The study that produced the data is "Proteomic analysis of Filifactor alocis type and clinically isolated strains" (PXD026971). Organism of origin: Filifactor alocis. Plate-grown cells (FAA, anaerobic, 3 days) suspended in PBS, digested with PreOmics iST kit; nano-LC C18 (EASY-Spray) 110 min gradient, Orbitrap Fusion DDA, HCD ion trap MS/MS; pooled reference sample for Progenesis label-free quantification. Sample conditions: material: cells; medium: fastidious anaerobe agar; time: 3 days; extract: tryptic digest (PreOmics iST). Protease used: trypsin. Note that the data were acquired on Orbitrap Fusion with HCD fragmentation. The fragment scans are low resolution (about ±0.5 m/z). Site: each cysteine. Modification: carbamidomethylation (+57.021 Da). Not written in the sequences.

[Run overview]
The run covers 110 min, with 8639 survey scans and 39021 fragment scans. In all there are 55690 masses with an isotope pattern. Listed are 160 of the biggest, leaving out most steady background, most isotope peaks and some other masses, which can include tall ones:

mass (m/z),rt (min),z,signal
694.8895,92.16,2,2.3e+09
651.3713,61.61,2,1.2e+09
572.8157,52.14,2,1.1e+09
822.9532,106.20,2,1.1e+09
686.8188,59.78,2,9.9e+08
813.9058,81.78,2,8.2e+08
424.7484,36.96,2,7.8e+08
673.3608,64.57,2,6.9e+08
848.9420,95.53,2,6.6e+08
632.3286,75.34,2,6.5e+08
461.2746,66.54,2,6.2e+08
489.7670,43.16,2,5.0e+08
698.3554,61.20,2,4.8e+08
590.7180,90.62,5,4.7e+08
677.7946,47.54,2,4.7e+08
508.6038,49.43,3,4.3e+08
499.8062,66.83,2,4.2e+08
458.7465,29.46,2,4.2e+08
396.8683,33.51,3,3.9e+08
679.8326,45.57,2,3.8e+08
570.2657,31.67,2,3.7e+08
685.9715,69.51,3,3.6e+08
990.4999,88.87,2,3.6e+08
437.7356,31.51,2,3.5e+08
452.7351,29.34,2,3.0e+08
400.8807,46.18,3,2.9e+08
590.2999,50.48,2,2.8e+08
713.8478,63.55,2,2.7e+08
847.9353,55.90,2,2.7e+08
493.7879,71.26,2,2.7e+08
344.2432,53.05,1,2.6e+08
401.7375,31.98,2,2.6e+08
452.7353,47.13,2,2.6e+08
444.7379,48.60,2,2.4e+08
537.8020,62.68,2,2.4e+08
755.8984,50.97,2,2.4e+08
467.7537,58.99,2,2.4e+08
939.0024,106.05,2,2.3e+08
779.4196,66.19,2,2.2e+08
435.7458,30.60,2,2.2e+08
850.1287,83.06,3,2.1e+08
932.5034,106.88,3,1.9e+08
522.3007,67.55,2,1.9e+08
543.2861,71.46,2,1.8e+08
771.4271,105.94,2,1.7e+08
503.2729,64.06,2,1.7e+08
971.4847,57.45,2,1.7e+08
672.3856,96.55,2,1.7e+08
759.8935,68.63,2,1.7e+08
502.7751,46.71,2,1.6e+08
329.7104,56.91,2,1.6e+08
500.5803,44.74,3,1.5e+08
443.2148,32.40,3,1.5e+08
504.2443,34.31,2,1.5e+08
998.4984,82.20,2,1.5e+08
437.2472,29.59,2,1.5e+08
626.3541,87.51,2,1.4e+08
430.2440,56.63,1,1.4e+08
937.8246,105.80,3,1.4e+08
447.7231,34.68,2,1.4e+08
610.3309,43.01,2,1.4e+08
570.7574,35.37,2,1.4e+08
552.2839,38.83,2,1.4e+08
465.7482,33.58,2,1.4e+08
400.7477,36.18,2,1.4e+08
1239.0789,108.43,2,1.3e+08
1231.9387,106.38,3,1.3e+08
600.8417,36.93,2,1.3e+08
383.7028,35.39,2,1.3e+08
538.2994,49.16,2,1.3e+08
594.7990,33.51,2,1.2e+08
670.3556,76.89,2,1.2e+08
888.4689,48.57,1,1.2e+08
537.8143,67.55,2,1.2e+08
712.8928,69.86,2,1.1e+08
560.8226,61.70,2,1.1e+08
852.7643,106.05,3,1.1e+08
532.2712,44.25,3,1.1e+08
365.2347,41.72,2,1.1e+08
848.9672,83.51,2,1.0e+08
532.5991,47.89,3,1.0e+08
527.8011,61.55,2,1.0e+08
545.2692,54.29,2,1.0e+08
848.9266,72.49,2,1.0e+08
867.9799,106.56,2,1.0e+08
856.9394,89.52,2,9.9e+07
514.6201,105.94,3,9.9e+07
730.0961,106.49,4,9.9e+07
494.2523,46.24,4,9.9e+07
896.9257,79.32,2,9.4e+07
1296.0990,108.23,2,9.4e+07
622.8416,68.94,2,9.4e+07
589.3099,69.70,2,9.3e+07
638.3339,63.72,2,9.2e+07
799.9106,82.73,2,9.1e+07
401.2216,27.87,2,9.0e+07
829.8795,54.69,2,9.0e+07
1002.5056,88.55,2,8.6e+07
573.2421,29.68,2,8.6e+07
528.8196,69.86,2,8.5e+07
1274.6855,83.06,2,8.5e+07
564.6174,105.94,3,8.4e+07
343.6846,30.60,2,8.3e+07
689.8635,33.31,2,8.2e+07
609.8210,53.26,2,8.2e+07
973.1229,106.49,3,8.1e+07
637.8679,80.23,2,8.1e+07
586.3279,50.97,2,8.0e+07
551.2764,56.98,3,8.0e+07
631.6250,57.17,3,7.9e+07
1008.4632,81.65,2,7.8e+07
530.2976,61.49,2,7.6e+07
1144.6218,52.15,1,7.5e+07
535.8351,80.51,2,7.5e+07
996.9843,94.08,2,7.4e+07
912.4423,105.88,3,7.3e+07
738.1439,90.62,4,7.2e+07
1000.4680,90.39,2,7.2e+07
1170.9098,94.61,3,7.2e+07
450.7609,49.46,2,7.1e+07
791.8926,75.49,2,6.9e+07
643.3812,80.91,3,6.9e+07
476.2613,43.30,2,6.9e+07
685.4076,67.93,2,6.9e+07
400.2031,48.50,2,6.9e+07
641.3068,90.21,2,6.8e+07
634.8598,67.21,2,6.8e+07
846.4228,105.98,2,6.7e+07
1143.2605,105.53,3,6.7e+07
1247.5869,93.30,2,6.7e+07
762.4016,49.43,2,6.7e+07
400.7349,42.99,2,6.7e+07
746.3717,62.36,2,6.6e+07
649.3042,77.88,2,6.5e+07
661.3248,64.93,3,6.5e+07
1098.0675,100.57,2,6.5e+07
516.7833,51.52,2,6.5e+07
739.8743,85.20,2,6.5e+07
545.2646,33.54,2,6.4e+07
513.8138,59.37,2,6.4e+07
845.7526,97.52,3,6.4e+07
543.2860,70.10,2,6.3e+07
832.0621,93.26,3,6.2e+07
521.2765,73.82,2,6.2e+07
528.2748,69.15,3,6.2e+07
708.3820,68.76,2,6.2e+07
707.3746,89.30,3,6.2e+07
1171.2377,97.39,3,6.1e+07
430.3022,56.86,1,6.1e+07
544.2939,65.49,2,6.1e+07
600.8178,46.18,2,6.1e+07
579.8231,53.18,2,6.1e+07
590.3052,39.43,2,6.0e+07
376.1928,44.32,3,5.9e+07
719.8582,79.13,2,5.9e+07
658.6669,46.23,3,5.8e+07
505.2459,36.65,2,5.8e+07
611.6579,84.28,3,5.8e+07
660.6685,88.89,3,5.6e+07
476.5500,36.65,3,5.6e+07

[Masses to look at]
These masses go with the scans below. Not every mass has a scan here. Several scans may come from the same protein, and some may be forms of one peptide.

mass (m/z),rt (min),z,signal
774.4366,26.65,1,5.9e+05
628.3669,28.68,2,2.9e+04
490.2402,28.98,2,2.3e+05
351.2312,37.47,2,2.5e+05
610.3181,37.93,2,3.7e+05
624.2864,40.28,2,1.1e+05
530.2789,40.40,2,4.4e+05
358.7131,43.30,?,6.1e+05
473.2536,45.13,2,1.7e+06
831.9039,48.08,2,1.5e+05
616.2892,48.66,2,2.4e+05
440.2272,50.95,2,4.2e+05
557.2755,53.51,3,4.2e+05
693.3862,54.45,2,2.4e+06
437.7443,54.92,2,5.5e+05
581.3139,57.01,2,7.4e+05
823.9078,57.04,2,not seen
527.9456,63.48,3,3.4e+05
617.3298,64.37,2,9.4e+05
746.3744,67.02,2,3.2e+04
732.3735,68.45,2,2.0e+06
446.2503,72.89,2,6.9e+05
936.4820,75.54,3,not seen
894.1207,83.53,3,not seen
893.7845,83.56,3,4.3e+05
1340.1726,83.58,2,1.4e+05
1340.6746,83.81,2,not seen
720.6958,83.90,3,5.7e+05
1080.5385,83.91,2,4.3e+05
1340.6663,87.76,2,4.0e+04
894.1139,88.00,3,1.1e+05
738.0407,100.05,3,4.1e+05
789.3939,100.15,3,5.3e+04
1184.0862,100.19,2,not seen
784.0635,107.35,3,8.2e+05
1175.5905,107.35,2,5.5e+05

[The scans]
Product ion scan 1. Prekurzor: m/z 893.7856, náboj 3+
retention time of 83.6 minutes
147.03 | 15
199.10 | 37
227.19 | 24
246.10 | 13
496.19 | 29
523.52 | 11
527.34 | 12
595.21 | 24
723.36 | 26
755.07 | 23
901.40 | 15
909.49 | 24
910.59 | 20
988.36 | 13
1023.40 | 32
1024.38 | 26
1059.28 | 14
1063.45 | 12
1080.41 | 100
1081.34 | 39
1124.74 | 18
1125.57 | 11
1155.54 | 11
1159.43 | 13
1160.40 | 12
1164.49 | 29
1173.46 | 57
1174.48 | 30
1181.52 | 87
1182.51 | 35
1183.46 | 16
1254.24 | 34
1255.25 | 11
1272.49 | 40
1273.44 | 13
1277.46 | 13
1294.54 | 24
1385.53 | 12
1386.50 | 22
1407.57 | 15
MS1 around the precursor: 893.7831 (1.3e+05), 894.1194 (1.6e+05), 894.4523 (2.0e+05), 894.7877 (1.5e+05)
Identified fragments: 147.03 -> y1, 199.10 -> a2, 227.19 -> b2, 246.10 -> y2, 496.19 -> y4, 595.21 -> b6-H2O, 723.36 -> y6, 901.40 -> a9, 909.49 -> y8, 1023.40 -> y9, 1024.38 -> y9 iso1, 1063.45 -> y10-NH3, 1080.41 -> y10, 1081.34 -> y10 iso1, 1164.49 -> y11-NH3, 1173.46 -> b11, 1174.48 -> b11 iso1, 1181.52 -> y11, 1182.51 -> y11 iso1, 1272.49 -> b12, 1273.44 -> b12 iso1, 1294.54 -> y12, 1385.53 -> b13, 1407.57 -> y13
Interpretation: LIEGSISDNDEVLITGNGENLSYVK
Confidence: firm, 99%
Close rivals: none

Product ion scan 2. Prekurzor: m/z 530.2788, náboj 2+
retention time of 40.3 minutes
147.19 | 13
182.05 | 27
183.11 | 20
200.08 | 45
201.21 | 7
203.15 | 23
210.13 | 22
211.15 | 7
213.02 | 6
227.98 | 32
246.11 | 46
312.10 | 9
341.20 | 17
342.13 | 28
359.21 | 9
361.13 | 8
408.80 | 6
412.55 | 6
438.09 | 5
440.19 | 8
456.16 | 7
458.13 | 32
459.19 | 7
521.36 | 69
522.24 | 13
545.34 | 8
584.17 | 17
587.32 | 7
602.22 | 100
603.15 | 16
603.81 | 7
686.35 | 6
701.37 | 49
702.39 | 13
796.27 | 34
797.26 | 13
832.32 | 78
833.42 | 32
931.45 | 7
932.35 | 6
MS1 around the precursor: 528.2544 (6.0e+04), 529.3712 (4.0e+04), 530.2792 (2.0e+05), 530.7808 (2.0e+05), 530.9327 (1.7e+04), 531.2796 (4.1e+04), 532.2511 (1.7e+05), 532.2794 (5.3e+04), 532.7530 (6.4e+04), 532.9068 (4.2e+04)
Identified fragments: 147.19 -> y1, 200.08 -> a2, 210.13 -> b2-H2O, 227.98 -> b2, 246.11 -> y2, 341.20 -> b3-H2O, 342.13 -> b3-NH3, 359.21 -> b3, 361.13 -> y3, 458.13 -> y4 or b4, 521.36 -> p-H2O²⁺, 545.34 -> y5, 584.17 -> b6-H2O or y6-H2O, 602.22 -> y6, 603.15 -> y6 iso1, 701.37 -> y7, 702.39 -> y7 iso1, 796.27 -> b8-H2O, 832.32 -> y8, 833.42 -> y8 iso1, 931.45 -> y9
Interpretation: QVMVGSPDVK
Confidence: firm, 99%
Close rivals: none

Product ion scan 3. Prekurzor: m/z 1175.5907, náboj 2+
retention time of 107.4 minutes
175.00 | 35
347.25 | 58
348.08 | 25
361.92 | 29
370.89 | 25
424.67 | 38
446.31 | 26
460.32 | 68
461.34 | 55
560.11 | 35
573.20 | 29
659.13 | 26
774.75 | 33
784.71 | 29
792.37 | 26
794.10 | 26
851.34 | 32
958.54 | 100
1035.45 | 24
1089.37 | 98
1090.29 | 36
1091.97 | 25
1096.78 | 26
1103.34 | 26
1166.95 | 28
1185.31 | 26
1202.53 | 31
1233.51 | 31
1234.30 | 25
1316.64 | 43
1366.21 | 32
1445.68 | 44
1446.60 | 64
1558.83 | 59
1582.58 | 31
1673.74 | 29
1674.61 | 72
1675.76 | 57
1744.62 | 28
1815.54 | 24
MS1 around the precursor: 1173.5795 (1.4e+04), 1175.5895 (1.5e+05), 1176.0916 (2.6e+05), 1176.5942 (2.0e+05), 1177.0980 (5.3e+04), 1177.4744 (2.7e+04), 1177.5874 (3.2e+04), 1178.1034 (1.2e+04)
Identified fragments: 175.00 -> y1, 347.25 -> y3, 460.32 -> y4, 573.20 -> y5, 659.13 -> b8-H2O or y12²⁺, 792.37 -> b9, 958.54 -> y9, 1089.37 -> y10, 1090.29 -> y10 iso1, 1096.78 -> y21²⁺, 1202.53 -> y11, 1316.64 -> y12, 1445.68 -> y13, 1558.83 -> y14, 1673.74 -> y15, 1744.62 -> y16
Interpretation: GTAGFTAADIENLMNEAALLTAR
Confidence: firm, 99%
Close rivals: none

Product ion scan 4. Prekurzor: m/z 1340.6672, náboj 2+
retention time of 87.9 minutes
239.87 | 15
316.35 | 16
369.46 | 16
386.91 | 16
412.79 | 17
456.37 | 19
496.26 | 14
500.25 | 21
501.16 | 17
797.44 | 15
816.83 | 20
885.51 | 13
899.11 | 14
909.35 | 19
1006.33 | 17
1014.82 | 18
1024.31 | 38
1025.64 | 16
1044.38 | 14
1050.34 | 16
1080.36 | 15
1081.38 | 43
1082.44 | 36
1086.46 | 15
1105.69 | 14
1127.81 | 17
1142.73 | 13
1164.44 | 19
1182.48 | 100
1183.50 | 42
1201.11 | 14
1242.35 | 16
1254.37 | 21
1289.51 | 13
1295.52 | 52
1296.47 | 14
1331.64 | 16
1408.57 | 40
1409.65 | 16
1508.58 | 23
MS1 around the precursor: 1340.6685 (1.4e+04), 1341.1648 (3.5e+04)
Identified fragments: 496.26 -> y4, 500.25 -> b5, 909.35 -> y8, 1006.33 -> y9-H2O, 1024.31 -> y9, 1044.38 -> b10, 1081.38 -> y10, 1082.44 -> y10 iso1, 1164.44 -> y11-H2O, 1182.48 -> y11, 1183.50 -> y11 iso1, 1295.52 -> y12, 1296.47 -> y12 iso1, 1331.64 -> p-H2O²⁺, 1408.57 -> y13, 1409.65 -> y13 iso1
Interpretation: LIEGSISDNDEVLITGN[Deamidated]GENLSYVK
Confidence: good, 85%
Close rivals: none

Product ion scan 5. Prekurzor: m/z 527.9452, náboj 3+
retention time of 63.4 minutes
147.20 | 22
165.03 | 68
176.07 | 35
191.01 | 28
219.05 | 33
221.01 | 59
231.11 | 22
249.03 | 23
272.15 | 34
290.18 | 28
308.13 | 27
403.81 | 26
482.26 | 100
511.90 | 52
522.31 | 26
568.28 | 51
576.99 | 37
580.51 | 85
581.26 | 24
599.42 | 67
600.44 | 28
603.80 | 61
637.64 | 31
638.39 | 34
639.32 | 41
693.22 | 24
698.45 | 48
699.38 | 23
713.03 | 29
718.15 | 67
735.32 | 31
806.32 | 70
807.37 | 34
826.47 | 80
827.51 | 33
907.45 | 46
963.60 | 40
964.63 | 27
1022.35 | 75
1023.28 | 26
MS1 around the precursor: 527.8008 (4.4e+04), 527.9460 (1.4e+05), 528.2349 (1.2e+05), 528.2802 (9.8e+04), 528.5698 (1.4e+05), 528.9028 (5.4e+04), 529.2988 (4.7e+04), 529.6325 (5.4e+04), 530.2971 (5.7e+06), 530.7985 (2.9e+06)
Identified fragments: 272.15 -> y2, 290.18 -> b2-H2O, 308.13 -> b2, 482.26 -> y8²⁺, 522.31 -> p-H2O³⁺, 580.51 -> y10²⁺, 599.42 -> y5, 600.44 -> y5 iso1, 637.64 -> y11²⁺, 698.45 -> y6, 699.38 -> y6 iso1, 718.15 -> y12²⁺, 826.47 -> y7, 827.51 -> y7 iso1, 963.60 -> y8, 964.63 -> y8 iso1
Interpretation: FCDPVHQVTIIPR
Confidence: firm, 99%
Close rivals: none

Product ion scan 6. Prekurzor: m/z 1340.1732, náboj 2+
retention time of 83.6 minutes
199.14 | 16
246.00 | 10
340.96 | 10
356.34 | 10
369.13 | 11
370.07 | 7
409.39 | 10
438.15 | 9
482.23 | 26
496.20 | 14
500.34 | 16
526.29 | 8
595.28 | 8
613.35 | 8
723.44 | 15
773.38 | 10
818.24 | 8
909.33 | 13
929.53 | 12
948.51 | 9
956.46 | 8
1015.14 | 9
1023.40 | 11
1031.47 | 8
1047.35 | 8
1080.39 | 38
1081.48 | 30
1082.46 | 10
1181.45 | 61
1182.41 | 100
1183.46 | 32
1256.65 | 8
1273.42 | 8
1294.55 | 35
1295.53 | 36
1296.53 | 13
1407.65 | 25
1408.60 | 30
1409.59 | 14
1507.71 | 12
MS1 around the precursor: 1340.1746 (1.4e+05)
The same neutral mass as scan 1, at another charge and at about the same time. Recurring here: that scan's y4, y6, y8, y9, y10, y11, y12 and y13.
Identified fragments: 199.14 -> a2, 246.00 -> y2, 356.34 -> b3, 409.39 -> y3, 482.23 -> b5-H2O, 496.20 -> y4, 500.34 -> b5, 595.28 -> b6-H2O, 613.35 -> b6, 723.44 -> y6, 818.24 -> y15²⁺, 909.33 -> y8, 929.53 -> b9, 1023.40 -> y9, 1080.39 -> y10, 1081.48 -> y10 iso1, 1181.45 -> y11, 1294.55 -> y12, 1295.53 -> y12 iso1, 1407.65 -> y13
Interpretation: LIEGSISDNDEVLITGNGENLSYVK
Confidence: firm, 99%
Close rivals: none

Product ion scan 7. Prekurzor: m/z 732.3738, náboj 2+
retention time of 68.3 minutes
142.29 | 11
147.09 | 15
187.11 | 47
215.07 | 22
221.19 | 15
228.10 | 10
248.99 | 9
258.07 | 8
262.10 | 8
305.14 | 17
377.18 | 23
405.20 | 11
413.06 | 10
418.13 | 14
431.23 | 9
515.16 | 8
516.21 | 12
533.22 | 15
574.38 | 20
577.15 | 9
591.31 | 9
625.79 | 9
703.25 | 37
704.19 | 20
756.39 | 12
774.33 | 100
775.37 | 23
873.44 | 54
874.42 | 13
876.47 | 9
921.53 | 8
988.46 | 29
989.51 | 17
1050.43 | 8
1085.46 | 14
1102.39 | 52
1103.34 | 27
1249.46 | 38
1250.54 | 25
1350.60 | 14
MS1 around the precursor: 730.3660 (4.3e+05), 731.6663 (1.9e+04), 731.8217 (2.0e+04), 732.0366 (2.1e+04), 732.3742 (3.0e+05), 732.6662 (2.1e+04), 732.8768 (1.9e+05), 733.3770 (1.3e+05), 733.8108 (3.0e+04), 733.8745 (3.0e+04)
Identified fragments: 147.09 -> y1, 187.11 -> a2, 215.07 -> b2, 258.07 -> y2-H2O, 405.20 -> y3, 515.16 -> y4-H2O, 516.21 -> y4-NH3, 533.22 -> y4, 591.31 -> b5, 625.79 -> y11²⁺, 703.25 -> y6, 704.19 -> y6 iso1, 756.39 -> y7-H2O, 774.33 -> y7, 775.37 -> y7 iso1, 873.44 -> y8, 874.42 -> y8 iso1, 988.46 -> y9, 989.51 -> y9 iso1, 1085.46 -> y10-NH3, 1102.39 -> y10, 1103.34 -> y10 iso1, 1249.46 -> y11, 1250.54 -> y11 iso1, 1350.60 -> y12
Interpretation: ITFNDVAGLQEEK
Confidence: firm, 99%
Close rivals: none

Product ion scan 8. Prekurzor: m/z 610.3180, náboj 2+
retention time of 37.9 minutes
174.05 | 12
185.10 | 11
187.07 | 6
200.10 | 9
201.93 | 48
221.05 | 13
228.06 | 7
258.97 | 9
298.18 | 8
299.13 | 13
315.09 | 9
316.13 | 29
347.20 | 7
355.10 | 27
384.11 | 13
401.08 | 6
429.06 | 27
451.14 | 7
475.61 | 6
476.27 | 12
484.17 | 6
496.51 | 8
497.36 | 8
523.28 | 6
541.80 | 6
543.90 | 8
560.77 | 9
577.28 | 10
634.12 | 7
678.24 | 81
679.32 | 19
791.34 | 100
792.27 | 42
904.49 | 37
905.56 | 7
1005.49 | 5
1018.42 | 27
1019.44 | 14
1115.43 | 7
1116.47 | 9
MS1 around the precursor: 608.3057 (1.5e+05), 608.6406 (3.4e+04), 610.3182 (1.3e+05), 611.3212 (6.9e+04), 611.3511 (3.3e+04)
Identified fragments: 174.05 -> a2, 185.10 -> b2-NH3, 201.93 -> b2, 228.06 -> y2-H2O, 298.18 -> b3-H2O, 299.13 -> b3-NH3, 316.13 -> b3, 347.20 -> y3, 401.08 -> a4, 429.06 -> b4, 476.27 -> y4, 577.28 -> y5, 678.24 -> y6, 679.32 -> y6 iso1, 791.34 -> y7, 792.27 -> y7 iso1, 904.49 -> y8, 905.56 -> y8 iso1, 1018.42 -> y9, 1019.44 -> y9 iso1
Interpretation: NSNIITTETAR
Confidence: firm, 99%
Close rivals: none

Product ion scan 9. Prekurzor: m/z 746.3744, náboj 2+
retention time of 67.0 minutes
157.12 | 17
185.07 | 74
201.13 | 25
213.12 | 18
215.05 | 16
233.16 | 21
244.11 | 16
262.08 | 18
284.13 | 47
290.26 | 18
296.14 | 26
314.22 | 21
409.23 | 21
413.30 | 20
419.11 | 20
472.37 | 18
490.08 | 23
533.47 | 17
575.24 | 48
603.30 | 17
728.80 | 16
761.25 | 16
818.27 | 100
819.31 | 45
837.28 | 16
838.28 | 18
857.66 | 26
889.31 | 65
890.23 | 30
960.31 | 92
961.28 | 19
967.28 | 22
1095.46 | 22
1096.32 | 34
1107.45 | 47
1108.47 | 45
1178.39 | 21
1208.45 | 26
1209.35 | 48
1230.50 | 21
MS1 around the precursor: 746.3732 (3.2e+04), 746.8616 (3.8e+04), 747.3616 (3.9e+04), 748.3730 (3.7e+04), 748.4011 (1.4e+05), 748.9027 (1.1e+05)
Identified fragments: none
Interpretation: no reliable match

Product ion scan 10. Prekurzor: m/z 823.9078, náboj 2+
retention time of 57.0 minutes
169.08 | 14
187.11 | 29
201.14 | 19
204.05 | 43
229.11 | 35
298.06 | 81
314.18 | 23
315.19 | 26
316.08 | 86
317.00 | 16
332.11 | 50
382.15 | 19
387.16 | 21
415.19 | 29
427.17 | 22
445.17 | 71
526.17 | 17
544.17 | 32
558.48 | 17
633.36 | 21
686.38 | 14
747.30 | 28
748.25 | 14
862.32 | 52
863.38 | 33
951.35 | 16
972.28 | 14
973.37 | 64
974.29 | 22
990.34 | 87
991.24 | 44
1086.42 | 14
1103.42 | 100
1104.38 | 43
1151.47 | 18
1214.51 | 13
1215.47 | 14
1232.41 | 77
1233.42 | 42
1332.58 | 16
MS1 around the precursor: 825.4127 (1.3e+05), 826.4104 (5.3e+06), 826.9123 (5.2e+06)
Identified fragments: 169.08 -> b2-H2O, 187.11 -> b2, 204.05 -> y2, 298.06 -> b3-H2O, 314.18 -> y3-H2O, 316.08 -> b3, 332.11 -> y3, 387.16 -> a4, 415.19 -> b4, 427.17 -> y4-H2O, 445.17 -> y4, 526.17 -> b5-H2O, 544.17 -> b5, 633.36 -> y6, 747.30 -> y7, 748.25 -> y7 iso1, 862.32 -> y8, 863.38 -> y8 iso1, 972.28 -> y9-H2O, 973.37 -> y9-NH3, 974.29 -> y9-NH3 iso1, 990.34 -> y9, 991.24 -> y9 iso1, 1086.42 -> y10-NH3, 1103.42 -> y10, 1104.38 -> y10 iso1, 1214.51 -> y11-H2O, 1215.47 -> y11-NH3, 1232.41 -> y11, 1233.42 -> y11 iso1
Interpretation: VSEVEIQDNGMIQGK
Confidence: firm, 99%
Close rivals: none

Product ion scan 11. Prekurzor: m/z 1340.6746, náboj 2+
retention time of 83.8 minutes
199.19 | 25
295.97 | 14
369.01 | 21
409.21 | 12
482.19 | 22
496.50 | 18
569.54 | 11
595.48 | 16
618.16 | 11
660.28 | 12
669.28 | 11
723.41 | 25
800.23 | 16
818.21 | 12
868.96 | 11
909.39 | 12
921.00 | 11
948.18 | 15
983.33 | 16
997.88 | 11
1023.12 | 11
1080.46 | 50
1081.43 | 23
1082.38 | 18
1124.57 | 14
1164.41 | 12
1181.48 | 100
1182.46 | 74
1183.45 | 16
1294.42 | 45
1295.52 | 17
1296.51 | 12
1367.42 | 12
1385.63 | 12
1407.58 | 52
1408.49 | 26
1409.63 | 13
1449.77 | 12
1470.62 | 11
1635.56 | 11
Identified fragments: 199.19 -> a2, 409.21 -> y3, 482.19 -> b5-H2O, 496.50 -> y4, 723.41 -> y6, 909.39 -> y8, 1080.46 -> y10, 1081.43 -> y10 iso1, 1164.41 -> y11-NH3, 1181.48 -> y11, 1182.46 -> y11 iso1, 1294.42 -> y12, 1295.52 -> y12 iso1, 1385.63 -> b13, 1407.58 -> y13, 1408.49 -> y13 iso1, 1470.62 -> a14, 1635.56 -> y15
Interpretation: LIEGSISDNDEVLITGNGENLSYVK picked at isotope +1
Confidence: good, 90%
Close rivals: none

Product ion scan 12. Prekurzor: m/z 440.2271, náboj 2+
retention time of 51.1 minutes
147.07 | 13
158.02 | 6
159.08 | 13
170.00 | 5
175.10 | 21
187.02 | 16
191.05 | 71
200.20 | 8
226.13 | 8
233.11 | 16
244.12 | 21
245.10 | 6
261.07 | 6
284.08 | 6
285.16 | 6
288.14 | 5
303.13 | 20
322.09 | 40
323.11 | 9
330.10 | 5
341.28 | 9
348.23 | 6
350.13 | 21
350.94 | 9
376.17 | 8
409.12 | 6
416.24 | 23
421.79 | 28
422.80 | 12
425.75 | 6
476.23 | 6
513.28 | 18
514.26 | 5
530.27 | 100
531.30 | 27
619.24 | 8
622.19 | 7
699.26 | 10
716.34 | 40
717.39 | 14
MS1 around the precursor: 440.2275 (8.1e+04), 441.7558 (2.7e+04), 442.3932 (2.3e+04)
Identified fragments: 158.02 -> y1-NH3, 159.08 -> imm. W, 175.10 -> y1, 303.13 -> y3, 322.09 -> a2, 350.13 -> b2, 416.24 -> y4, 513.28 -> y5-NH3, 514.26 -> y5-NH3 iso1, 530.27 -> y5, 531.30 -> y5 iso1, 716.34 -> y6, 717.39 -> y6 iso1
Interpretation: YWNLGAR
Confidence: good, 95%
Close rivals: none

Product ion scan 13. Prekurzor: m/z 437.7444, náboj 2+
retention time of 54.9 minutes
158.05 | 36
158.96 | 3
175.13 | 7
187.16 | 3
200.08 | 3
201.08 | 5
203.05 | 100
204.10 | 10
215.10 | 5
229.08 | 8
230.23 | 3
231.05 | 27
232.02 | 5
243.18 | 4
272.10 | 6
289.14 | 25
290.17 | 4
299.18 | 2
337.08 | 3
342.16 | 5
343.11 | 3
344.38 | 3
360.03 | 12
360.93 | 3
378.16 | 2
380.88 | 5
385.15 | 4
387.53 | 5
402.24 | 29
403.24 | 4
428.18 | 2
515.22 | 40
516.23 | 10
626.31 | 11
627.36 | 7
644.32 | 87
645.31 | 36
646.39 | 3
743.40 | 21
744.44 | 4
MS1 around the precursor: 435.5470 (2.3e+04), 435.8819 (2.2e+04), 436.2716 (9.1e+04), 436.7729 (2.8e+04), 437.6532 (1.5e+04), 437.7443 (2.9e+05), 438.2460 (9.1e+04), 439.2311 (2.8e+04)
Identified fragments: 158.05 -> y1-NH3, 175.13 -> y1, 203.05 -> a2, 215.10 -> y2-NH3, 231.05 -> b2, 272.10 -> y3-NH3, 289.14 -> y3, 342.16 -> b3-H2O, 360.03 -> b3, 360.93 -> b3 iso1, 385.15 -> y4-NH3, 402.24 -> y4, 403.24 -> y4 iso1, 515.22 -> y5, 516.23 -> y5 iso1, 626.31 -> y6-H2O, 644.32 -> y6, 645.31 -> y6 iso1, 743.40 -> y7, 744.44 -> y7 iso1
Interpretation: MVELLGGR
Confidence: firm, 99%
Close rivals: none

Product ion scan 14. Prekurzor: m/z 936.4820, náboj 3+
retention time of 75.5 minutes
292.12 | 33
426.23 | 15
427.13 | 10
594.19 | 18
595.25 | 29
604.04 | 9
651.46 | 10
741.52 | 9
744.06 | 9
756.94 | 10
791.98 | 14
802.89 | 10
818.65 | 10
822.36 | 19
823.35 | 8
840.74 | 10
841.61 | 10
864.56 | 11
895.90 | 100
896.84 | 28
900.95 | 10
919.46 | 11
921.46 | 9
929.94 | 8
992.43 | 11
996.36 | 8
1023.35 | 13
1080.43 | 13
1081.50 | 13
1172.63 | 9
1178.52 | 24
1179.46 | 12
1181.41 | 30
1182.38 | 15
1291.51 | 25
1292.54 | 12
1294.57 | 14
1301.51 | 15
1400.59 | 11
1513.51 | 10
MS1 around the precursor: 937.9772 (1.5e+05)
Compared with scan 1, the neutral mass is about 128.09 Da heavier. The peaks in common include that scan's y9, y10, y11 and y12. Shifted by that mass: scan 1's b11 to 1301.51 (b12 here), b12 to 1400.59 (b13 here).
Identified fragments: 651.46 -> b12²⁺, 818.65 -> y15²⁺, 864.56 -> b16²⁺, 1023.35 -> y9, 1080.43 -> y10, 1081.50 -> y20-H2O²⁺, 1172.63 -> b11, 1181.41 -> y11, 1182.38 -> y11 iso1, 1294.57 -> y12, 1301.51 -> b12, 1400.59 -> b13
Interpretation: KLIEGSISDNDEVLITGNGENLSYVK
Confidence: good, 90%
Close rivals: none

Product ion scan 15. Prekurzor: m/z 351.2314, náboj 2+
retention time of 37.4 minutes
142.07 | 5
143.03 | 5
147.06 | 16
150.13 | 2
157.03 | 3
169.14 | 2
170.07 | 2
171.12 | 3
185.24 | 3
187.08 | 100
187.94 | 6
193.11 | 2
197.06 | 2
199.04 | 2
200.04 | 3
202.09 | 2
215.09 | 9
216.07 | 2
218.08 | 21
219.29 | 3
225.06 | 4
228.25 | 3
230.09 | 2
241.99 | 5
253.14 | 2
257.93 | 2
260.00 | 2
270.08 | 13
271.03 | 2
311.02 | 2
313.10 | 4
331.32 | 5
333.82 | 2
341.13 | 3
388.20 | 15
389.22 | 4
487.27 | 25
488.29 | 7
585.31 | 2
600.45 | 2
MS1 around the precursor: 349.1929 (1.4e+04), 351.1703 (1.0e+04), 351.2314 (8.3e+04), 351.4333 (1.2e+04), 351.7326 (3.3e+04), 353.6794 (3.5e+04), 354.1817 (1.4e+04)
Identified fragments: 147.06 -> y1, 187.08 -> a2, 197.06 -> b2-H2O, 200.04 -> y2-H2O, 215.09 -> b2, 218.08 -> y2, 313.10 -> y3-H2O, 331.32 -> y3, 388.20 -> y4, 389.22 -> y4 iso1, 487.27 -> y5, 488.29 -> y5 iso1, 600.45 -> y6
Interpretation: TIVGLAK
Confidence: firm, 99%
Close rivals: none

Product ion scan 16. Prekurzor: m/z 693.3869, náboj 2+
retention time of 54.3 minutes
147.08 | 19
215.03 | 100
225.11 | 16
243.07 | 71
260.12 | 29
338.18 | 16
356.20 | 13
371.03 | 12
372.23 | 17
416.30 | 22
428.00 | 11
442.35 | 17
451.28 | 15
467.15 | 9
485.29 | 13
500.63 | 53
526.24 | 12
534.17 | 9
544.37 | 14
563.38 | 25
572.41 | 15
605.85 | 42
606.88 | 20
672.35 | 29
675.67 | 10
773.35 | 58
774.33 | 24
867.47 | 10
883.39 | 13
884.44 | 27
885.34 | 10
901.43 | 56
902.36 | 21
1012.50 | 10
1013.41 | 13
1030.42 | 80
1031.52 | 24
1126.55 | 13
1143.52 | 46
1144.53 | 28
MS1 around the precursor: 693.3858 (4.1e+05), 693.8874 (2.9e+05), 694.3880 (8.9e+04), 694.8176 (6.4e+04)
Identified fragments: 147.08 -> y1, 215.03 -> a2, 225.11 -> b2-H2O, 243.07 -> b2, 260.12 -> y2, 338.18 -> b3-H2O, 356.20 -> b3, 416.30 -> y4, 442.35 -> y8-H2O²⁺, 451.28 -> y8²⁺, 467.15 -> b4-H2O, 485.29 -> b4, 526.24 -> y5-H2O, 544.37 -> y5, 563.38 -> y10-H2O²⁺, 572.41 -> y10²⁺, 672.35 -> y6, 773.35 -> y7, 774.33 -> y7 iso1, 883.39 -> y8-H2O, 884.44 -> y8-NH3, 885.34 -> y8-NH3 iso1, 901.43 -> y8, 902.36 -> y8 iso1, 1012.50 -> y9-H2O, 1013.41 -> y9-NH3, 1030.42 -> y9, 1031.52 -> y9 iso1, 1126.55 -> b10, 1143.52 -> y10, 1144.53 -> y10 iso1
Interpretation: EILEQTQQGVLK
Confidence: firm, 99%
Close rivals: none

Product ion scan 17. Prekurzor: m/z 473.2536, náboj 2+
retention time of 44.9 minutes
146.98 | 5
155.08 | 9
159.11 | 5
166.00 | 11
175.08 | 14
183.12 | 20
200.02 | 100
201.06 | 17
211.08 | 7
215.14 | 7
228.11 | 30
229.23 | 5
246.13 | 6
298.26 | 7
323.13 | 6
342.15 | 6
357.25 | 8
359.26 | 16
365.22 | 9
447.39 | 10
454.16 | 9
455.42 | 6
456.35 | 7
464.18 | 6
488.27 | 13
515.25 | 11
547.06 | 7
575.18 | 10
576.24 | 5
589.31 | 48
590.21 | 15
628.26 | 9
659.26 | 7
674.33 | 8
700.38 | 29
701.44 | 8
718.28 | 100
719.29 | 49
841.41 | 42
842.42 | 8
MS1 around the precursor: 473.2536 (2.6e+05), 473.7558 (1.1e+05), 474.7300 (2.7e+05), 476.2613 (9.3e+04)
Identified fragments: 175.08 -> y1, 200.02 -> a2, 211.08 -> b2-NH3, 228.11 -> b2, 246.13 -> y2, 342.15 -> y3-NH3, 357.25 -> b3, 359.26 -> y3, 464.18 -> p-H2O²⁺, 488.27 -> y4, 589.31 -> y5, 590.21 -> y5 iso1, 700.38 -> b6, 701.44 -> b6 iso1, 718.28 -> y6, 719.29 -> y6 iso1
Interpretation: NLETELAR
Confidence: firm, 99%
Close rivals: none

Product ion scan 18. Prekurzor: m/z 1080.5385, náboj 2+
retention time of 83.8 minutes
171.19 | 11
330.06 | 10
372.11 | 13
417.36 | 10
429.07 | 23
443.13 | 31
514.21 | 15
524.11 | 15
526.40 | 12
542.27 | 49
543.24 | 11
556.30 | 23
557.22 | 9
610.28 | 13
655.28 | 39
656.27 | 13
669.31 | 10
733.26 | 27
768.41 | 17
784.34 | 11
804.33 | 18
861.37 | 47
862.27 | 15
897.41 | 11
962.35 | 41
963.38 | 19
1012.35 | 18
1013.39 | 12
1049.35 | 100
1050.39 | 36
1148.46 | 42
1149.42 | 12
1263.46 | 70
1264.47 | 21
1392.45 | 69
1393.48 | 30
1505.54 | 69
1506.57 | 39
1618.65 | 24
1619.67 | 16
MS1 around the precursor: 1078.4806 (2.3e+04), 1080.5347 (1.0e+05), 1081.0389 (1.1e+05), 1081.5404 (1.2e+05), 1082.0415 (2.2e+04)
Identified fragments: 171.19 -> b2, 429.07 -> b4, 514.21 -> a5 or y4-H2O, 524.11 -> b5-H2O, 542.27 -> b5, 543.24 -> b5 iso1, 655.28 -> b6, 656.27 -> b6 iso1, 733.26 -> y6, 768.41 -> b7, 804.33 -> y7, 861.37 -> y8, 862.27 -> y8 iso1, 897.41 -> b8, 962.35 -> y9, 963.38 -> y9 iso1, 1012.35 -> b9, 1013.39 -> b9 iso1, 1049.35 -> y10, 1050.39 -> y10 iso1, 1148.46 -> y11, 1149.42 -> y11 iso1, 1263.46 -> y12, 1264.47 -> y12 iso1, 1392.45 -> y13, 1393.48 -> y13 iso1, 1505.54 -> y14, 1506.57 -> y14 iso1, 1618.65 -> y15, 1619.67 -> y15 iso1
Interpretation: VAEELILEDVSTGASNDLER
Confidence: firm, 99%
Close rivals: none

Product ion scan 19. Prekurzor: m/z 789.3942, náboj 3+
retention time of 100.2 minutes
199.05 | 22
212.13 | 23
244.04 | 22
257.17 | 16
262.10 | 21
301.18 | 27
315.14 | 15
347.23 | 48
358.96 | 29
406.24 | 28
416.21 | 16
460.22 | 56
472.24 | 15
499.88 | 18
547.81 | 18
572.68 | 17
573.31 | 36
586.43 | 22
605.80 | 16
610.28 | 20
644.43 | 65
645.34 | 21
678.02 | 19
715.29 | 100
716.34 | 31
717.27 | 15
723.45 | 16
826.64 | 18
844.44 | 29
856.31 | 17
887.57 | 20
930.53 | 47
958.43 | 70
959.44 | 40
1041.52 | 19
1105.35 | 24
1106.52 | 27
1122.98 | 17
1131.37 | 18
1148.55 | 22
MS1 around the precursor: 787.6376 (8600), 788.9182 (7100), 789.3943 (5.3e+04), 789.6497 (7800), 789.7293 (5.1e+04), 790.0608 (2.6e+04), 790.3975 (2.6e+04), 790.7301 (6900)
Compared with scan 3, this peptide measures about 15.99 Da heavier. Shared peaks include scan 3's y3, y4, y5 and y9. Shifted by that mass: that scan's y10 to 1105.35.
Identified fragments: 212.13 -> b3-H2O, 347.23 -> y3, 406.24 -> a5, 416.21 -> b5-H2O, 460.22 -> y4, 573.31 -> y5, 610.28 -> y11²⁺, 644.43 -> y6, 645.34 -> y6 iso1, 715.29 -> y7, 716.34 -> y7 iso1, 826.64 -> b16²⁺, 844.44 -> y8, 958.43 -> y9, 959.44 -> y9 iso1, 1105.35 -> y10, 1148.55 -> b12
Interpretation: GTAGFTAADIENLM[Oxidation]NEAALLTAR
Confidence: good, 90%
Close rivals: none

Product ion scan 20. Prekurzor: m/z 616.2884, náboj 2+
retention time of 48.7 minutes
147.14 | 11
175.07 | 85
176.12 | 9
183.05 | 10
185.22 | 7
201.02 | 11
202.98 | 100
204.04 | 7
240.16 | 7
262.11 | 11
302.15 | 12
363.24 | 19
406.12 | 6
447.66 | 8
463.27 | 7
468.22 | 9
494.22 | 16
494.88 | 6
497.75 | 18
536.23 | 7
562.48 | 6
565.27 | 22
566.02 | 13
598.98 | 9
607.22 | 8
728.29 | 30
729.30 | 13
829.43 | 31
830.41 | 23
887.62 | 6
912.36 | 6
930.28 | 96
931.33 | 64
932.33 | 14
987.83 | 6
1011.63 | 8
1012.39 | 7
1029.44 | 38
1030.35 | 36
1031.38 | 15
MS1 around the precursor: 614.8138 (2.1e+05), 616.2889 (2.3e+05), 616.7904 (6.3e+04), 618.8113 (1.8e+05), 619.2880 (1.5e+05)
Identified fragments: 147.14 -> y1, 175.07 -> a2, 185.22 -> b2-H2O, 202.98 -> b2, 262.11 -> y2, 302.15 -> b3, 363.24 -> y3, 406.12 -> y7-H2O²⁺, 494.22 -> y4, 565.27 -> y5, 607.22 -> p-H2O²⁺, 728.29 -> y6, 729.30 -> y6 iso1, 829.43 -> y7, 912.36 -> y8-H2O, 930.28 -> y8, 931.33 -> y8 iso1, 1029.44 -> y9
Interpretation: AMVTTYAMTDK
Confidence: firm, 99%
Close rivals: none

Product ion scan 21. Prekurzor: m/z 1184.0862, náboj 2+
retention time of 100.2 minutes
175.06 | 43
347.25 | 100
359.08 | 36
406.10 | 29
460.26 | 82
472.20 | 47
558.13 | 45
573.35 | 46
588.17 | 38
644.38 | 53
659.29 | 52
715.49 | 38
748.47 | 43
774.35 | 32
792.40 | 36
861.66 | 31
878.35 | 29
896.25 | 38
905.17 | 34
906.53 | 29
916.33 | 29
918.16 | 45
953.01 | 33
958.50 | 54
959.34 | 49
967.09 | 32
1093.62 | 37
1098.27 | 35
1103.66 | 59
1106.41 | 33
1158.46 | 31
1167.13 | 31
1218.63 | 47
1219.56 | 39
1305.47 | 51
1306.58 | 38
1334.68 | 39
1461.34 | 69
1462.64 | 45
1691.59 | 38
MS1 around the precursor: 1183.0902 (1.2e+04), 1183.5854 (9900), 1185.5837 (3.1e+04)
Identified fragments: 175.06 -> y1, 347.25 -> y3, 406.10 -> a5, 460.26 -> y4, 573.35 -> y5, 588.17 -> b7-H2O, 644.38 -> y6, 659.29 -> b8-H2O, 715.49 -> y7, 774.35 -> b9-H2O, 792.40 -> b9, 916.33 -> y17²⁺, 958.50 -> y9, 967.09 -> y18²⁺, 1218.63 -> y11, 1219.56 -> y11 iso1
Interpretation: GTAGFTAADIENLM[Oxidation]NEAALLTAR picked at isotope +1
Confidence: good, 90%
Close rivals: GTAGFTAADIEN[Deamidated]LM[Oxidation]NEAALLTAR (speculative, 5%)

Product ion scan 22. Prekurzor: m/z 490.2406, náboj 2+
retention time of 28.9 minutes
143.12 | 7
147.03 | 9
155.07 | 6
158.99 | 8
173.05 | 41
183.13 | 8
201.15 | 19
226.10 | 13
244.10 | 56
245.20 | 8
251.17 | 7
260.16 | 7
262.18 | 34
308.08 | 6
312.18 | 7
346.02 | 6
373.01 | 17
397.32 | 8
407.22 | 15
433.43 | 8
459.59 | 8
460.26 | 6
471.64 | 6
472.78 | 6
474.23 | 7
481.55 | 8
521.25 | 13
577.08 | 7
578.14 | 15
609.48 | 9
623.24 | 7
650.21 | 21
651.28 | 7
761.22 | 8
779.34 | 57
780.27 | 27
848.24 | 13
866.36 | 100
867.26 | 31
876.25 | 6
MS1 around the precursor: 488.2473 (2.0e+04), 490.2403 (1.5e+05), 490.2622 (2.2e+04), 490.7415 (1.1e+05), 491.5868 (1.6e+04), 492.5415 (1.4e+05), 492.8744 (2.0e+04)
Identified fragments: 147.03 -> y1, 173.05 -> a2, 183.13 -> b2-H2O, 201.15 -> b2, 226.10 -> y2-H2O, 244.10 -> y2, 312.18 -> b3-H2O, 407.22 -> y3, 521.25 -> y4, 650.21 -> y5, 651.28 -> y5 iso1, 779.34 -> y6, 780.27 -> y6 iso1, 866.36 -> y7, 867.26 -> y7 iso1
Interpretation: LSEENYPK
Confidence: firm, 99%
Close rivals: none

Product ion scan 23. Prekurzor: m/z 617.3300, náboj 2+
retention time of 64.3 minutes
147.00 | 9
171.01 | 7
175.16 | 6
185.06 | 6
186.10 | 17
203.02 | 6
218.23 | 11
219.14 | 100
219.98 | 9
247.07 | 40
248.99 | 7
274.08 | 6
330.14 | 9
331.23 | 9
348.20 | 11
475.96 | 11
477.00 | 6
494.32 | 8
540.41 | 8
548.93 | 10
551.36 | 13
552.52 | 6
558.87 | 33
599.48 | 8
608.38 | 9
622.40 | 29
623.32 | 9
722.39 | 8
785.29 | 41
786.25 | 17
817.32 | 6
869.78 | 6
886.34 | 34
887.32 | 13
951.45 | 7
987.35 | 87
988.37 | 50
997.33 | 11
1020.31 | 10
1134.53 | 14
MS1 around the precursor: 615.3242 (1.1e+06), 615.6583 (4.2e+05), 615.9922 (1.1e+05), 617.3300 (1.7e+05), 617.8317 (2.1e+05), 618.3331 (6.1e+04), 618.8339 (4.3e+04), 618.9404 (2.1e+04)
Identified fragments: 147.00 -> y1, 218.23 -> y2, 219.14 -> a2, 247.07 -> b2, 330.14 -> b3-H2O, 348.20 -> b3, 494.32 -> y4, 551.36 -> y5, 552.52 -> y5 iso1, 558.87 -> y10-H2O²⁺, 608.38 -> p-H2O²⁺, 622.40 -> y6, 623.32 -> y6 iso1, 722.39 -> b7-H2O, 785.29 -> y7, 786.25 -> y7 iso1, 886.34 -> y8, 887.32 -> y8 iso1, 987.35 -> y9, 988.37 -> y9 iso1, 1134.53 -> y10
Interpretation: VFTTYAGYLAK
Confidence: firm, 99%
Close rivals: none

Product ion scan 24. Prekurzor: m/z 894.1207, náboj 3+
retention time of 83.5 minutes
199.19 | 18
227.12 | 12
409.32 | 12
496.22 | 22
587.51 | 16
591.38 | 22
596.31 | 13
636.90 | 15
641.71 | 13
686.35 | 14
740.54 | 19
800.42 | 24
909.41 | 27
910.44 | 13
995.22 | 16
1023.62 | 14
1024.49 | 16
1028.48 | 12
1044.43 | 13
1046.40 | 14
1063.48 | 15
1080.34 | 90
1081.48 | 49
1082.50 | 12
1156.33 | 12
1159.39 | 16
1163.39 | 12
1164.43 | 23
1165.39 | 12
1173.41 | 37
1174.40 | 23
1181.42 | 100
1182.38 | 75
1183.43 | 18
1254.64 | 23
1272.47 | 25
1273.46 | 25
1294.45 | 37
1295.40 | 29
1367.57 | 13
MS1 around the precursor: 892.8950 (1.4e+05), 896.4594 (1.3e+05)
Identified fragments: 199.19 -> a2, 227.12 -> b2, 409.32 -> y3, 496.22 -> y4, 591.38 -> y11²⁺ or y5-H2O, 636.90 -> b12²⁺, 800.42 -> b15²⁺, 909.41 -> y8, 910.44 -> y8 iso1, 1023.62 -> y9, 1044.43 -> b10, 1063.48 -> y10-NH3, 1080.34 -> y10, 1081.48 -> y10 iso1, 1156.33 -> b11-NH3, 1163.39 -> y11-H2O, 1164.43 -> y11-NH3, 1165.39 -> y11-NH3 iso1, 1173.41 -> b11, 1174.40 -> b11 iso1, 1181.42 -> y11, 1182.38 -> y11 iso1, 1272.47 -> b12, 1273.46 -> b12 iso1, 1294.45 -> y12, 1295.40 -> y12 iso1, 1367.57 -> b13-H2O
Interpretation: LIEGSISDNDEVLITGNGENLSYVK picked at isotope +1
Confidence: good, 90%
Close rivals: none

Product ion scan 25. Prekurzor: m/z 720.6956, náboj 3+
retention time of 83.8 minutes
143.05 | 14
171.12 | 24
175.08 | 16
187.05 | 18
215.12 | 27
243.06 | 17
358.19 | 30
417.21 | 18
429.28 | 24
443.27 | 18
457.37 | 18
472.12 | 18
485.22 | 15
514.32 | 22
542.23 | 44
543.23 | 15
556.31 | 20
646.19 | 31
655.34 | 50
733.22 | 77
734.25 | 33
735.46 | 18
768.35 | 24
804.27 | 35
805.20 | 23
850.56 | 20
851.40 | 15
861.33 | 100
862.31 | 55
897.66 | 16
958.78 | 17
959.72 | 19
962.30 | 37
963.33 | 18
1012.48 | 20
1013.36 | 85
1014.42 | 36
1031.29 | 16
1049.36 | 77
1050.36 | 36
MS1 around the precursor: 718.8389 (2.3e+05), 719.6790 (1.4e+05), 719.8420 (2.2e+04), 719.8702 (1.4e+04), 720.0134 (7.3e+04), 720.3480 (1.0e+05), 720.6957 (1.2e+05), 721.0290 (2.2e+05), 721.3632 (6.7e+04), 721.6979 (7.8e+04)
Same neutral mass as scan 18, in a different charge state and at about the same time. Recurring here: scan 18's b6, b7, b9, y6, y7, y8, y9 and y10.
Identified fragments: 143.05 -> a2, 171.12 -> b2, 175.08 -> y1, 215.12 -> b4²⁺, 417.21 -> y3, 542.23 -> b5, 543.23 -> b5 iso1, 556.31 -> b10²⁺, 646.19 -> y5, 655.34 -> b6, 733.22 -> y6, 734.25 -> y6 iso1, 768.35 -> b7, 804.27 -> y7, 805.20 -> y7 iso1, 861.33 -> y8, 862.31 -> y8 iso1, 962.30 -> y9, 963.33 -> y9 iso1, 1012.48 -> b9, 1049.36 -> y10, 1050.36 -> y10 iso1
Interpretation: VAEELILEDVSTGASNDLER
Confidence: firm, 99%
Close rivals: none

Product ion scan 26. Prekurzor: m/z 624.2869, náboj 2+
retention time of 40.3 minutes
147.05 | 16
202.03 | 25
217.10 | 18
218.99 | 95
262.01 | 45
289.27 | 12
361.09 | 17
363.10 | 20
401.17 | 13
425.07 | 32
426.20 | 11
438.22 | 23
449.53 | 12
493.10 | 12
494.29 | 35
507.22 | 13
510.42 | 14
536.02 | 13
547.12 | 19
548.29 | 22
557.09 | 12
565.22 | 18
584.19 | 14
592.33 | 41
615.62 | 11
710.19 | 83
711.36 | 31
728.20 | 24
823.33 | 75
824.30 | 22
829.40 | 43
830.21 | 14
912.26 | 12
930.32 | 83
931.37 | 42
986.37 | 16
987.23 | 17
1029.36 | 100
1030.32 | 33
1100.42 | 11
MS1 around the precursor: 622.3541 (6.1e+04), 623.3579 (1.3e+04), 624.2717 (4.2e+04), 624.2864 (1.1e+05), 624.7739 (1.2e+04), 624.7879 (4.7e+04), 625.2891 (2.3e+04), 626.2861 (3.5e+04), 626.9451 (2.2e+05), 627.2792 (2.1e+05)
Compared with scan 20, this peptide measures about 16.00 Da heavier. Recurring here: that scan's y2, y3, y4, y5, y6, y7, y8 and y9. Moved by the same mass: that scan's b2 to 218.99.
Identified fragments: 147.05 -> y1, 218.99 -> b2, 262.01 -> y2, 363.10 -> y3, 401.17 -> b4-H2O, 494.29 -> y4, 547.12 -> y5-H2O, 565.22 -> y5, 728.20 -> y6, 829.40 -> y7, 830.21 -> y7 iso1, 912.26 -> y8-H2O, 930.32 -> y8, 931.37 -> y8 iso1, 986.37 -> b9, 1029.36 -> y9, 1030.32 -> y9 iso1
Interpretation: AM[Oxidation]VTTYAMTDK
Confidence: firm, 99%
Close rivals: none

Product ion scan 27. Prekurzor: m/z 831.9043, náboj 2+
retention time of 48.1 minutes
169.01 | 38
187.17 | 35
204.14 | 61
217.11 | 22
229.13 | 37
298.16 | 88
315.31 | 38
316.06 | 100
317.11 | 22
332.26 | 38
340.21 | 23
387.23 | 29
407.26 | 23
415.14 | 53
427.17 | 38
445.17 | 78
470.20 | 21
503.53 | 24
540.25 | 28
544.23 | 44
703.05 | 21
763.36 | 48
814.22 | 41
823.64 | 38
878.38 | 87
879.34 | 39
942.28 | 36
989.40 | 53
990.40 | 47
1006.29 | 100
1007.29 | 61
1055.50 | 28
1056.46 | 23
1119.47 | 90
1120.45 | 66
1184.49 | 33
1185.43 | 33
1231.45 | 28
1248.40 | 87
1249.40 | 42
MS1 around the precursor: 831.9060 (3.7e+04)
Relative to scan 10, the neutral mass is about 15.99 Da heavier. Shared peaks include scan 10's b2, b3, b4, b5, y2, y3 and y4. Shifted by that mass: scan 10's y7 to 763.36, y8 to 878.38, y9 to 1006.29, y10 to 1119.47, y11 to 1248.40.
Identified fragments: 169.01 -> b2-H2O, 187.17 -> b2, 204.14 -> y2, 298.16 -> b3-H2O, 316.06 -> b3, 332.26 -> y3, 387.23 -> a4, 415.14 -> b4, 427.17 -> y4-H2O, 445.17 -> y4, 503.53 -> y9²⁺, 544.23 -> b5, 763.36 -> y7, 878.38 -> y8, 879.34 -> y8 iso1, 1006.29 -> y9, 1007.29 -> y9 iso1, 1119.47 -> y10, 1120.45 -> y10 iso1, 1231.45 -> y11-NH3, 1248.40 -> y11, 1249.40 -> y11 iso1
Interpretation: VSEVEIQDNGM[Oxidation]IQGK
Confidence: firm, 99%
Close rivals: none

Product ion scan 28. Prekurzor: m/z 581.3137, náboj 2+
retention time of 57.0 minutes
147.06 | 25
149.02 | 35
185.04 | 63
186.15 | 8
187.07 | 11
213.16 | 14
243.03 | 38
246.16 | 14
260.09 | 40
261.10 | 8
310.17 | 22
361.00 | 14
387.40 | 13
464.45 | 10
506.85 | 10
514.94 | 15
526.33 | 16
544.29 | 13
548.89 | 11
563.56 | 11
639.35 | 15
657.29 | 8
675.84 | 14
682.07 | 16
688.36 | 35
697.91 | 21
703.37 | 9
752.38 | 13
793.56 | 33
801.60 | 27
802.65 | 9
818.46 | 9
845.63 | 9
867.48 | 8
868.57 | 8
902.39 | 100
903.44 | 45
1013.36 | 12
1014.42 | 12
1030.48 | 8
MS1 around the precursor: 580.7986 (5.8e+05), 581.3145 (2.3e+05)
Identified fragments: 147.06 -> y1, 243.03 -> b2-NH3, 246.16 -> y2, 260.09 -> b2, 361.00 -> b3, 506.85 -> y9-H2O²⁺, 688.36 -> y6, 902.39 -> y8, 903.44 -> y8 iso1, 1030.48 -> y9
Interpretation: MQTIEEAIVK
Confidence: firm, 99%
Close rivals: none

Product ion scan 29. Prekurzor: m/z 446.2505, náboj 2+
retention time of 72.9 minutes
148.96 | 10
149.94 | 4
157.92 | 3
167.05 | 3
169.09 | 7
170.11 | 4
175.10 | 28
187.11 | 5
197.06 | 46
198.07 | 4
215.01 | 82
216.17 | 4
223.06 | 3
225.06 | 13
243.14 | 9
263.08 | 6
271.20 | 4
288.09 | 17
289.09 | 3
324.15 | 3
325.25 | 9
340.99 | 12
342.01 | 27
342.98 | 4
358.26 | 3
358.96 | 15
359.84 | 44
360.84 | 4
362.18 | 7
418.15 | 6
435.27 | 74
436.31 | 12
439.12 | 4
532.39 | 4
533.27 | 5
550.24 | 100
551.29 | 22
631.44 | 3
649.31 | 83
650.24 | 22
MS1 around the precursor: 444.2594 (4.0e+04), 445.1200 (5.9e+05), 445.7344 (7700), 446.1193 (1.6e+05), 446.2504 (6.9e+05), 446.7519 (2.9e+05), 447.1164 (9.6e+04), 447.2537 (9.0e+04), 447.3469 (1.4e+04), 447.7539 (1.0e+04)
Identified fragments: 175.10 -> y1, 215.01 -> a2, 225.06 -> b2-H2O, 243.14 -> b2, 271.20 -> y2-NH3, 288.09 -> y2, 324.15 -> b3-H2O, 325.25 -> y5²⁺, 342.01 -> b3, 418.15 -> y3-NH3, 435.27 -> y3, 436.31 -> y3 iso1, 439.12 -> b4-H2O, 533.27 -> y4-NH3, 550.24 -> y4, 551.29 -> y4 iso1, 631.44 -> y5-H2O, 649.31 -> y5, 650.24 -> y5 iso1
Interpretation: EIVDFLR
Confidence: firm, 99%
Close rivals: none

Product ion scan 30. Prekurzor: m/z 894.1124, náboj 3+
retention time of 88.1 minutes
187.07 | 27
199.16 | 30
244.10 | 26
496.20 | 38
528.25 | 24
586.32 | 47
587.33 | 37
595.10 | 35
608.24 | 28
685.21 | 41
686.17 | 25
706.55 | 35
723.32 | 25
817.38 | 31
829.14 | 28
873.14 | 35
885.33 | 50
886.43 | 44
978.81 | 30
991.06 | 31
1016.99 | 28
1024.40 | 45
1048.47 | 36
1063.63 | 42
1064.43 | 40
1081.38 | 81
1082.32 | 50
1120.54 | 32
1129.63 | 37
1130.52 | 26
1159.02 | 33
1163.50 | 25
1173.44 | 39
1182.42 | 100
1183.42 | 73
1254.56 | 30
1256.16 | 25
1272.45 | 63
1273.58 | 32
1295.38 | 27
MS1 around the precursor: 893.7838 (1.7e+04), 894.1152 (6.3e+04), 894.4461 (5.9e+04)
Same neutral mass as scan 4, in a different charge state and at about the same time. The peaks in common include scan 4's y4, y9, y10 and y11.
Identified fragments: 199.16 -> a2, 496.20 -> y4, 723.32 -> y6, 829.14 -> b16²⁺, 991.06 -> y18²⁺, 1024.40 -> y9, 1081.38 -> y10, 1082.32 -> y10 iso1, 1163.50 -> y22²⁺, 1173.44 -> b11, 1182.42 -> y11, 1183.42 -> y11 iso1, 1254.56 -> b12-H2O, 1272.45 -> b12, 1273.58 -> b12 iso1
Interpretation: LIEGSISDNDEVLITGN[Deamidated]GENLSYVK
Confidence: good, 85%
Close rivals: none

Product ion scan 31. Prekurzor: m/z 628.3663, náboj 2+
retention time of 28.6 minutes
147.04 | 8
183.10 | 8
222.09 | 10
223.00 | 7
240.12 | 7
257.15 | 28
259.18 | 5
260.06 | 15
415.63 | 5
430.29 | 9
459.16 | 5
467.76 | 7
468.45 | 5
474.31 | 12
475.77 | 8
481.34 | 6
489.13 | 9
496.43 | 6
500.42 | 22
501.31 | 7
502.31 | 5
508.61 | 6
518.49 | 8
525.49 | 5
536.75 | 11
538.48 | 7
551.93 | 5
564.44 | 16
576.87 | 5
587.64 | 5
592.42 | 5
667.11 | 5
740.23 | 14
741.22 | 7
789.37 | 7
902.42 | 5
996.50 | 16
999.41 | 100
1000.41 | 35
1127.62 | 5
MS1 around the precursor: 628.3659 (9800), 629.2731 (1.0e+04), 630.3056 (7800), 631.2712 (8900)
Identified fragments: 147.04 -> y1, 240.12 -> b2-NH3, 257.15 -> b2, 260.06 -> y2, 474.31 -> y4, 500.42 -> y9²⁺, 538.48 -> b5, 564.44 -> y10²⁺, 789.37 -> y7, 902.42 -> y8, 996.50 -> b9, 999.41 -> y9, 1000.41 -> y9 iso1, 1127.62 -> y10
Interpretation: KKPLAEDVDLK
Confidence: firm, 99%
Close rivals: none

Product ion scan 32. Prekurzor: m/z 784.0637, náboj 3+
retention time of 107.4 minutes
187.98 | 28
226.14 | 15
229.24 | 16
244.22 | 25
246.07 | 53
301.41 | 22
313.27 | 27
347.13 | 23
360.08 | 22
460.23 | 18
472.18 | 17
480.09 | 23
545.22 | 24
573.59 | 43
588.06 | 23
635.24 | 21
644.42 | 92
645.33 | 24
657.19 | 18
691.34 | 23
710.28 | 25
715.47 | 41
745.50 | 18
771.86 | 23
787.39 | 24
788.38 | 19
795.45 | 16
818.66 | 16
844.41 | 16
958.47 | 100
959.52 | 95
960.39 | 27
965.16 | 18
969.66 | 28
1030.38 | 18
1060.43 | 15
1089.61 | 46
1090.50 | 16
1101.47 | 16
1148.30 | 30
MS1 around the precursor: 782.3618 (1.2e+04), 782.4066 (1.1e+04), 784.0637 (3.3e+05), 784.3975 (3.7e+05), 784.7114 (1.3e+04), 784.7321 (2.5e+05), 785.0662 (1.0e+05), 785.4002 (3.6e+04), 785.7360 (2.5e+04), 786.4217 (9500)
Same neutral mass as scan 3, at another charge and at about the same time. Recurring here: that scan's y3, y4, y5, y9 and y10.
Identified fragments: 246.07 -> y2, 347.13 -> y3, 460.23 -> y4, 480.09 -> y9²⁺, 545.22 -> y10²⁺, 573.59 -> y5, 644.42 -> y6, 645.33 -> y6 iso1, 715.47 -> y7, 818.66 -> b16²⁺, 844.41 -> y8, 958.47 -> y9, 1089.61 -> y10, 1090.50 -> y10 iso1
Interpretation: GTAGFTAADIENLMNEAALLTAR
Confidence: good, 90%
Close rivals: none

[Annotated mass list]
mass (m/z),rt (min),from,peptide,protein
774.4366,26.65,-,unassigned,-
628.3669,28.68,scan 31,KKPLAEDVDLK,ftsH
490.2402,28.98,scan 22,LSEENYPK,YycH protein (D6GSX4)
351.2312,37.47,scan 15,TIVGLAK,ftsH
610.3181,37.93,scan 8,NSNIITTETAR,YycH protein (D6GSX4)
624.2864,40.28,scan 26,AM[Oxidation]VTTYAMTDK,ftsH
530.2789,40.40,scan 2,QVMVGSPDVK,ftsH
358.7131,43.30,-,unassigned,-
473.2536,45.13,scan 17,NLETELAR,clpB
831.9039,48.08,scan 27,VSEVEIQDNGM[Oxidation]IQGK,ftsH
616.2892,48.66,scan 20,AMVTTYAMTDK,ftsH
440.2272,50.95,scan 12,YWNLGAR,ftsH
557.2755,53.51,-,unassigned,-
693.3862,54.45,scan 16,EILEQTQQGVLK,ftsH
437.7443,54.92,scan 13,MVELLGGR,ftsH
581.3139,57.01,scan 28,MQTIEEAIVK,ftsH
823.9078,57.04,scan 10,VSEVEIQDNGMIQGK,ftsH
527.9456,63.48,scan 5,FCDPVHQVTIIPR,ftsH
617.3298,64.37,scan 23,VFTTYAGYLAK,ftsH
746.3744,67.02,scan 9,unassigned,-
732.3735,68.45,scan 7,ITFNDVAGLQEEK,ftsH
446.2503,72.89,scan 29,EIVDFLR,ftsH
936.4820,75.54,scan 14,KLIEGSISDNDEVLITGNGENLSYVK,clpB
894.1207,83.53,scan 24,LIEGSISDNDEVLITGNGENLSYVK picked at isotope +1,clpB
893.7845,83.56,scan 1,LIEGSISDNDEVLITGNGENLSYVK,clpB
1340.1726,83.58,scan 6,LIEGSISDNDEVLITGNGENLSYVK,clpB
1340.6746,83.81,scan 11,LIEGSISDNDEVLITGNGENLSYVK picked at isotope +1,clpB
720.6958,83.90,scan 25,VAEELILEDVSTGASNDLER,ftsH
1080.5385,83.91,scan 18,VAEELILEDVSTGASNDLER,ftsH
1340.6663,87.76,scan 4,LIEGSISDNDEVLITGN[Deamidated]GENLSYVK,clpB
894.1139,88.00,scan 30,LIEGSISDNDEVLITGN[Deamidated]GENLSYVK,clpB
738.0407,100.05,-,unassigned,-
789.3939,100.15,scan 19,GTAGFTAADIENLM[Oxidation]NEAALLTAR,ftsH
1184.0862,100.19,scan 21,GTAGFTAADIENLM[Oxidation]NEAALLTAR picked at isotope +1,ftsH
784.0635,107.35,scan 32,GTAGFTAADIENLMNEAALLTAR,ftsH
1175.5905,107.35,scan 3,GTAGFTAADIENLMNEAALLTAR,ftsH

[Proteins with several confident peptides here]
- Scans 1, 4, 6, 11, 14, 17, 24 and 30: 3 peptides of Chaperone protein ClpB (clpB, D6GPV1). These scans cover residues 826-859 of its 859 residues.
- Scans 2, 3, 5, 7, 10, 12, 13, 15, 16, 18, 19, 20, 21, 23, 25, 26, 27, 28, 29, 31 and 32: 15 peptides of ATP-dependent zinc metalloprotease FtsH (ftsH, D6GSH1). These scans cover residues 49-63, 70-80, 87-98, 160-172, 177-183, 188-194, 327-336, 348-358, 363-385, 393-409, 438-450, 477-504 and 511-521 of its 666 residues.
- Scans 8 and 22: 2 peptides of YycH protein (HMPREF0389_01211, D6GSX4). These scans cover residues 78-85 and 229-239 of its 260 residues.